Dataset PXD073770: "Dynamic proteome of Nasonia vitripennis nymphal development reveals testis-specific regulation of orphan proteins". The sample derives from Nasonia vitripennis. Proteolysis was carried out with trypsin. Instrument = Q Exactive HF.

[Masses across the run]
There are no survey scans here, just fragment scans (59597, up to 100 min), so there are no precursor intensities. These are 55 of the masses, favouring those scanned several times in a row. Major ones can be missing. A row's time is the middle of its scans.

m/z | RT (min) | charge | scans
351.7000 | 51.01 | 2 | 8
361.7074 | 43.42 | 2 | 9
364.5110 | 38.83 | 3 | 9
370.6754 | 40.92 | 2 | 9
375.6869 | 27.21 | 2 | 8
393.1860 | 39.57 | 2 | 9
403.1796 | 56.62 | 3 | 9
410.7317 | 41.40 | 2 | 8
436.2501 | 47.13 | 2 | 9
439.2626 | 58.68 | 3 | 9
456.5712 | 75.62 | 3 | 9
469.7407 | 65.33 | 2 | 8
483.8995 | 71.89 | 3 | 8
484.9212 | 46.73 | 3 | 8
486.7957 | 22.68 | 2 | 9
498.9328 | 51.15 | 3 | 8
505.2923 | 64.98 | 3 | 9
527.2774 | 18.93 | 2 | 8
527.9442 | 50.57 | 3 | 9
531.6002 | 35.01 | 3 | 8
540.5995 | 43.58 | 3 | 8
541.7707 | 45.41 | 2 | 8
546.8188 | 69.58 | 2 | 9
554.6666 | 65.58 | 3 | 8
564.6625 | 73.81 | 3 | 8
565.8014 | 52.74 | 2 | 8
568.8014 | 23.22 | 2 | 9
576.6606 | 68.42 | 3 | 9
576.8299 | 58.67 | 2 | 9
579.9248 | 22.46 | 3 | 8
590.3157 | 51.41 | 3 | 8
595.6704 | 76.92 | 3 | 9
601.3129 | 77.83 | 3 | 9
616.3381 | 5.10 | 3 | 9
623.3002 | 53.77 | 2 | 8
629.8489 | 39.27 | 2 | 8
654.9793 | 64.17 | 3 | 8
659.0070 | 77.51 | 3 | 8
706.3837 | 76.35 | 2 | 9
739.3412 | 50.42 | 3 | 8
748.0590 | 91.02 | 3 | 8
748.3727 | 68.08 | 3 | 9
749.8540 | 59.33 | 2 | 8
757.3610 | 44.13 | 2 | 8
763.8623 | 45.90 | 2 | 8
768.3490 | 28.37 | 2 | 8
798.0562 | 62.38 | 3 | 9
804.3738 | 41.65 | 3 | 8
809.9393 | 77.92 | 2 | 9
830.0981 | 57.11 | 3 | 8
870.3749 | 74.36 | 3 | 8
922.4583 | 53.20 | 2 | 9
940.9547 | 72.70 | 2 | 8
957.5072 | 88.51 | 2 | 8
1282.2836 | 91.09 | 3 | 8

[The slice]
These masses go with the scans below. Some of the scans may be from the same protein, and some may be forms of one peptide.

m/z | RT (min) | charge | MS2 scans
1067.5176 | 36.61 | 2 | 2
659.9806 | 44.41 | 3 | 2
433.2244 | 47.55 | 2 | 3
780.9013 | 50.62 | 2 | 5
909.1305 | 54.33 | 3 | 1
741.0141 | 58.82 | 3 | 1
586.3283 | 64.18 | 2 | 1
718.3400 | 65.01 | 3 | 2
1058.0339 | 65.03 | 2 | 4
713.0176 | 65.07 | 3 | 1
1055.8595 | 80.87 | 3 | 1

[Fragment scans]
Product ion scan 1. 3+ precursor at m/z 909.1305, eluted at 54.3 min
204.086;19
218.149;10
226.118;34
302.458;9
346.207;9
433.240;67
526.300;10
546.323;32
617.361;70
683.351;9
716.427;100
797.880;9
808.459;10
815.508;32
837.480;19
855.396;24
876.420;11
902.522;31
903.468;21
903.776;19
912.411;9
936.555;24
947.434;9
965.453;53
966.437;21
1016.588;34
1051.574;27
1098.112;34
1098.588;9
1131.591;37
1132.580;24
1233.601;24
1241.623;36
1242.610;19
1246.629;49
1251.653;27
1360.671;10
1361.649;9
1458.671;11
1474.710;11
Interpreted peaks: 218.149 -> y2, 346.207 -> y3, 433.240 -> y4, 546.323 -> y5, 617.361 -> y6, 716.427 -> y7, 815.508 -> y8, 902.522 -> y9, 1016.588 -> y10, 1131.591 -> y11, 1246.629 -> y12, 1360.671 -> y13, 1474.710 -> y14, 1241.623 -> y23(2+), 837.480 -> b7, 936.555 -> b8, 1051.574 -> b9, 526.300 -> b9(2+), 1251.653 -> b11, 683.351 -> b12(2+), 797.880 -> b14(2+), 855.396 -> b15(2+), 226.118 -> b2-H2O, 947.434 -> b17-NH3(2+), 903.468 -> precursor-NH3(3+)
Candidate peptides:
1) DKPNRLLVDEANNDDNSVVALSQAK	0.99

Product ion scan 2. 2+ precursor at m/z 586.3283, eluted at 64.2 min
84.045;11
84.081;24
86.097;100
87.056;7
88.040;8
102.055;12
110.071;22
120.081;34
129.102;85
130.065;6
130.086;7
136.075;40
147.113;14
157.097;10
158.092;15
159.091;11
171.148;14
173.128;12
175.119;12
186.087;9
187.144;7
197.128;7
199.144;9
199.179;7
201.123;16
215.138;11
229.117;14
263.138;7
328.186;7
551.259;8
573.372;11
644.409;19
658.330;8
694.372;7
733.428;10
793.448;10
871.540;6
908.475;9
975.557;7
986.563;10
Interpreted peaks: 175.119 -> y1, 573.372 -> y5, 644.409 -> y6, 871.540 -> y8, 986.563 -> y9, 186.087 -> b2, 87.056 -> a1, 158.092 -> a2, 86.097 -> Imm-L/I, 88.040 -> Imm-D
Candidate peptides:
1) NADNLATAILR	0.90

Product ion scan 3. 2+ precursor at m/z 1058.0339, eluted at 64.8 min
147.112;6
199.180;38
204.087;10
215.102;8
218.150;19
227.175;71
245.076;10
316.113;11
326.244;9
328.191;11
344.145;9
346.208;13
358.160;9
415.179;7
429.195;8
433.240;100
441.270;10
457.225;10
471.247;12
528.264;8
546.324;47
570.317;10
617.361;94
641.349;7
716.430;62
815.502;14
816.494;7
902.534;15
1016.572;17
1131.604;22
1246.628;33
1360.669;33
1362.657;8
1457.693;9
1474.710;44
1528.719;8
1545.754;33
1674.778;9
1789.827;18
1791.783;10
Compared with scan 1, the neutral mass is about 610.32 Da lighter. Recurring here: that scan's y7, y8, y9, y10, y11, y12, y13 and y14. Moved by the same mass: that scan's b8 to 326.244 (b3 here), b11 to 641.349 (b6 here).
Interpreted peaks: 147.112 -> y1, 218.150 -> y2, 346.208 -> y3, 433.240 -> y4, 546.324 -> y5, 617.361 -> y6, 716.430 -> y7, 815.502 -> y8, 902.534 -> y9, 1016.572 -> y10, 1131.604 -> y11, 1246.628 -> y12, 1360.669 -> y13, 1474.710 -> y14, 1545.754 -> y15, 1674.778 -> y16, 1789.827 -> y17, 227.175 -> b2, 326.244 -> b3, 441.270 -> b4, 570.317 -> b5, 641.349 -> b6, 1457.693 -> y14-NH3, 1528.719 -> y15-NH3, 199.180 -> a2, 215.102 -> int. VD, 245.076 -> int. DE, 316.113 -> int. DEA, 344.145 -> int. VDE, 415.179 -> int. VDEA, 457.225 -> int. LVDE
Candidate peptides:
1) LLVDEANNDDNSVVALSQAK	0.99

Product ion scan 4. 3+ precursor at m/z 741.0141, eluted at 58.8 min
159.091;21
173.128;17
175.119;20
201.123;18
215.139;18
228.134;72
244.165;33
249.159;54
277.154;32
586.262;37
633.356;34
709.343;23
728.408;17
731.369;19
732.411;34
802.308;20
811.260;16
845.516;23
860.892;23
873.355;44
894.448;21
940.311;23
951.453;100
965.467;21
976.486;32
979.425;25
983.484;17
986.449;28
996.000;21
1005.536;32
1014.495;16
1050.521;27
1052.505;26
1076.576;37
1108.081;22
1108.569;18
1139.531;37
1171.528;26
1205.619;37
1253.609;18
Interpreted peaks: 175.119 -> y1, 731.369 -> y7, 894.448 -> y8, 951.453 -> y9, 1050.521 -> y10, 802.308 -> b6, 873.355 -> b7, 986.449 -> b8, 1171.528 -> b10, 586.262 -> b10(2+), 228.134 -> int. AVG
Candidate peptides:
1) REEEEEALNAVGYDDIGGVR	0.90

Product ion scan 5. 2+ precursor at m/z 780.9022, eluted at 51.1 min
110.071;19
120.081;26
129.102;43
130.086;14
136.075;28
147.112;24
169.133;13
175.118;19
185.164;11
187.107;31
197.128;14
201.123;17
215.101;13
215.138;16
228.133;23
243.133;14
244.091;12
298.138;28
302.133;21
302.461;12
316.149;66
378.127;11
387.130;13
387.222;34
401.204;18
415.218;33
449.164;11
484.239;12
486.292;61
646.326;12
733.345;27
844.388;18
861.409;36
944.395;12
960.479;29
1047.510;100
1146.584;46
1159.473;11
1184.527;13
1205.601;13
Interpreted peaks: 147.112 -> y1, 486.292 -> y4, 646.326 -> y5, 733.345 -> y6, 861.409 -> y7, 960.479 -> y8, 1047.510 -> y9, 1146.584 -> y10, 201.123 -> b2, 316.149 -> b3, 415.218 -> b4, 129.102 -> y1-H2O, 130.086 -> y1-NH3, 844.388 -> y7-NH3, 298.138 -> b3-H2O, 387.222 -> a4, 187.107 -> int. VS, 215.101 -> int. DV, 215.138 -> int. EI-CO, 228.133 -> int. VQ, 243.133 -> int. EI, 302.133 -> int. SDV, 387.130 -> int. C(+57.02)PE, 401.204 -> int. SDVV
Candidate peptides:
1) LSDVVSVQSC(+57.02)PEIK	0.99

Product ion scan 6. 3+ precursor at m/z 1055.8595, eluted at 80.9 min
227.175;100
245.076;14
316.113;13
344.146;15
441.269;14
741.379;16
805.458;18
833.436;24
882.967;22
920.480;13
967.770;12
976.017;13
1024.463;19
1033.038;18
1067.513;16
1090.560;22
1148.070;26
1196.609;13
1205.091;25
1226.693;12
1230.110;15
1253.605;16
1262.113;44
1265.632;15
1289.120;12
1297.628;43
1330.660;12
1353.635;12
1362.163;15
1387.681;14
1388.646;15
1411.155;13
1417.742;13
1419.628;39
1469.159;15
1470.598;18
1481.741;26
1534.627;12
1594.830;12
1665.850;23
Interpreted peaks: 805.458 -> y6, 920.480 -> y7, 1067.513 -> y8, 1481.741 -> y12, 741.379 -> y12(2+), 1594.830 -> y13, 1665.850 -> y14, 833.436 -> y14(2+), 882.967 -> y15(2+), 976.017 -> y17(2+), 1033.038 -> y18(2+), 1090.560 -> y19(2+), 1148.070 -> y20(2+), 1205.091 -> y21(2+), 1262.113 -> y22(2+), 1297.628 -> y23(2+), 1362.163 -> y24(2+), 227.175 -> b2, 441.269 -> b4, 1417.742 -> y12-CH4SO, 1230.110 -> y22-CH4SO(2+), 1253.605 -> y22-NH3(2+), 1265.632 -> y23-CH4SO(2+), 1289.120 -> y23-NH3(2+), 1353.635 -> y24-NH3(2+), 1411.155 -> y25-NH3(2+), 245.076 -> int. DE, 316.113 -> int. DEA, 344.146 -> int. VDE
Candidate peptides:
1) LLVDEANNDDNSVVALSQAKM(+15.99)DELQLFR at M+2	0.99

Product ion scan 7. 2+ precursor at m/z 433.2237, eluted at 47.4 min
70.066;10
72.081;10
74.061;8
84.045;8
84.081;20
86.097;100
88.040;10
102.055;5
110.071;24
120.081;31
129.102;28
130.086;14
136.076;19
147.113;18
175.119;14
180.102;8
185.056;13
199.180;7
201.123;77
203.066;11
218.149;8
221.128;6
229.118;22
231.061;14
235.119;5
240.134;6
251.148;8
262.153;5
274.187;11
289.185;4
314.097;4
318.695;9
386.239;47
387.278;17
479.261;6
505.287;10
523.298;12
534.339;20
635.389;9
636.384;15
Interpreted peaks: 175.119 -> y1, 274.187 -> y2, 534.339 -> y4, 635.389 -> y5, 231.061 -> b2, 314.097 -> b3-H2O, 88.040 -> a1, 203.066 -> a2, 72.081 -> Imm-V, 74.061 -> Imm-T, 86.097 -> Imm-L/I, 120.081 -> Imm-F
Candidate peptides:
1) DDTFIVR	0.99

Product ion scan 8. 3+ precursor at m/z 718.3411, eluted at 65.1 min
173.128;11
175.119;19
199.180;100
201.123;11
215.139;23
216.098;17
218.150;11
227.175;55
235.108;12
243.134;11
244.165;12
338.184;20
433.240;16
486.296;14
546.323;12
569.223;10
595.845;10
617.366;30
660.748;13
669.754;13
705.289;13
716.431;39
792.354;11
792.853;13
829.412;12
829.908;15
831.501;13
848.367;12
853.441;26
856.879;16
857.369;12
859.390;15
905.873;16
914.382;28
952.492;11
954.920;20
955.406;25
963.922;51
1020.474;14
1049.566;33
Relative to scan 3, the neutral mass is about 37.95 Da heavier. The peaks in common include scan 3's b2, y2, y4, y5, y6 and y7.
Interpreted peaks: 218.150 -> y2, 433.240 -> y4, 546.323 -> y5, 617.366 -> y6, 716.431 -> y7, 792.354 -> y15(2+), 856.879 -> y16(2+), 914.382 -> y17(2+), 963.922 -> y18(2+), 1020.474 -> y19(2+), 227.175 -> b2, 201.123 -> y2-NH3, 848.367 -> y16-NH3(2+), 905.873 -> y17-NH3(2+), 954.920 -> y18-H2O(2+), 955.406 -> y18-NH3(2+), 199.180 -> a2, 216.098 -> int. SQ, 792.853 -> y15(2+) isotope
Candidate peptides:
1) LLVDEANNDDNSVVALSQAK + a potassium ion in place of a proton (+37.956 Da) (site open)	0.90

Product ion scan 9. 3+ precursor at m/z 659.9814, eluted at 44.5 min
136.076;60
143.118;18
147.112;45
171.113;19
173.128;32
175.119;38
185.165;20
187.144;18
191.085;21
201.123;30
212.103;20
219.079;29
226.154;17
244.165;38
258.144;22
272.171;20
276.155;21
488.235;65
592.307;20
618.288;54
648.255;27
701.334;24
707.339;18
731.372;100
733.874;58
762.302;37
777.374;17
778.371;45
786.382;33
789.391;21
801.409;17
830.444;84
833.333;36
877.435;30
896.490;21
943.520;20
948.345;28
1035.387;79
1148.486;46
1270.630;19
Interpreted peaks: 147.112 -> y1, 276.155 -> y2, 488.235 -> y4, 648.255 -> y5, 762.302 -> y6, 833.333 -> y7, 1035.387 -> y9, 1148.486 -> y10, 258.144 -> b2, 618.288 -> b5, 731.372 -> b6, 830.444 -> b7, 943.520 -> b8, 173.128 -> int. TV-CO, 201.123 -> int. TV
Candidate peptides:
1) KETVC(+57.02)IVLSDANC(+57.02)PDEK	0.99

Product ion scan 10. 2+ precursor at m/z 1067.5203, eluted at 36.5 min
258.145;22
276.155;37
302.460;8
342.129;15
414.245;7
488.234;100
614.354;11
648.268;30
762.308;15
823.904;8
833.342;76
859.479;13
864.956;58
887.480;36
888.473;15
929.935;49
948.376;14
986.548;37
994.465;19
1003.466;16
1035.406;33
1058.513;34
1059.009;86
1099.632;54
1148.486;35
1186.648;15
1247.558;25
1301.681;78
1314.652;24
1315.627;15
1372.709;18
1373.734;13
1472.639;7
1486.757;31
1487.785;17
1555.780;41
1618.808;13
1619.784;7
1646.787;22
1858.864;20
Against scan 9, this peptide measures about 156.10 Da heavier. The peaks in common include scan 9's y2, y4, y5, y6, y7, y9 and y10. Moved by the same mass: scan 9's b2 to 414.245 (b3 here), b6 to 887.480 (b7 here), b7 to 986.548 (b8 here), b8 to 1099.632 (b9 here).
Interpreted peaks: 276.155 -> y2, 488.234 -> y4, 648.268 -> y5, 762.308 -> y6, 833.342 -> y7, 948.376 -> y8, 1035.406 -> y9, 1148.486 -> y10, 1247.558 -> y11, 414.245 -> b3, 614.354 -> b5, 887.480 -> b7, 986.548 -> b8, 1099.632 -> b9, 1186.648 -> b10, 1301.681 -> b11, 1372.709 -> b12, 1486.757 -> b13, 1646.787 -> b14, 823.904 -> b14(2+), 1858.864 -> b16, 929.935 -> b16(2+), 994.465 -> b17(2+), 258.145 -> y2-H2O, 859.479 -> a7, 1618.808 -> a14, 1058.513 -> precursor-H2O(2+), 1059.009 -> precursor-NH3(2+), 342.129 -> int. PDE
Candidate peptides:
1) RKETVC(+57.02)IVLSDANC(+57.02)PDEK	0.98

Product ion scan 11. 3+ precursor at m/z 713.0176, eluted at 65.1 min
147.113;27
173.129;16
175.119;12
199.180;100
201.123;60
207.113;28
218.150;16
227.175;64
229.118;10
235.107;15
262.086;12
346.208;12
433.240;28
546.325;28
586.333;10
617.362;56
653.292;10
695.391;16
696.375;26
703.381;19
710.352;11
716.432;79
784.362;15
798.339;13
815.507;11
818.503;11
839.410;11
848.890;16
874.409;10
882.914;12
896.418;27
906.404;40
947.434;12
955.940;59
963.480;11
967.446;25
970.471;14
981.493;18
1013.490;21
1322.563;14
Relative to scan 3, this peptide measures about 21.98 Da heavier. Recurring here: scan 3's b2, y1, y2, y3, y4, y5, y6 and y7.
Interpreted peaks: 147.113 -> y1, 218.150 -> y2, 346.208 -> y3, 433.240 -> y4, 546.325 -> y5, 617.362 -> y6, 716.432 -> y7, 848.890 -> y16(2+), 906.404 -> y17(2+), 955.940 -> y18(2+), 227.175 -> b2, 201.123 -> y2-NH3, 947.434 -> y18-NH3(2+), 199.180 -> a2
Candidate peptides:
1) LLVDEANNDDNSVVALSQAK and a sodium ion in place of a proton (+21.982 Da), position not fixed by the fragments	0.90

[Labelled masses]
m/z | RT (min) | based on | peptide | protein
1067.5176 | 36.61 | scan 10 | RKETVC(+57.02)IVLSDANC(+57.02)PDEK | vesicle-fusing ATPase (A0A7M7G6V3)
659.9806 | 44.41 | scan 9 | KETVC(+57.02)IVLSDANC(+57.02)PDEK | vesicle-fusing ATPase (A0A7M7G6V3)
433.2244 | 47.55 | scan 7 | DDTFIVR | vesicle-fusing ATPase (A0A7M7G6V3)
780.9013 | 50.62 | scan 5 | LSDVVSVQSC(+57.02)PEIK | vesicle-fusing ATPase (A0A7M7G6V3)
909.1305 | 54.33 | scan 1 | DKPNRLLVDEANNDDNSVVALSQAK | vesicle-fusing ATPase (A0A7M7G6V3)
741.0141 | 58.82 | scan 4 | REEEEEALNAVGYDDIGGVR | vesicle-fusing ATPase (A0A7M7G6V3)
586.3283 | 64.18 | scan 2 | NADNLATAILR | vesicle-fusing ATPase (A0A7M7G6V3)
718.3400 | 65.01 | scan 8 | LLVDEANNDDNSVVALSQAK and a potassium ion in place of a proton (+37.956 Da), position not fixed by the fragments | vesicle-fusing ATPase (A0A7M7G6V3)
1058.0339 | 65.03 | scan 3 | LLVDEANNDDNSVVALSQAK | vesicle-fusing ATPase (A0A7M7G6V3)
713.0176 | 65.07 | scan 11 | LLVDEANNDDNSVVALSQAK plus a sodium ion in place of a proton (+21.982 Da), site not determined | vesicle-fusing ATPase (A0A7M7G6V3)
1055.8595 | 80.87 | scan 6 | LLVDEANNDDNSVVALSQAKM(+15.99)DELQLFR at M+2 | vesicle-fusing ATPase (A0A7M7G6V3)

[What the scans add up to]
- Scans 1, 2, 3, 4, 5, 6, 7, 8, 9, 10 and 11: 9 peptides of vesicle-fusing ATPase (A0A7M7G6V3). These scans cover residues 6-16, 19-51, 62-79, 94-107, 147-153 and 189-208 of its 801 residues.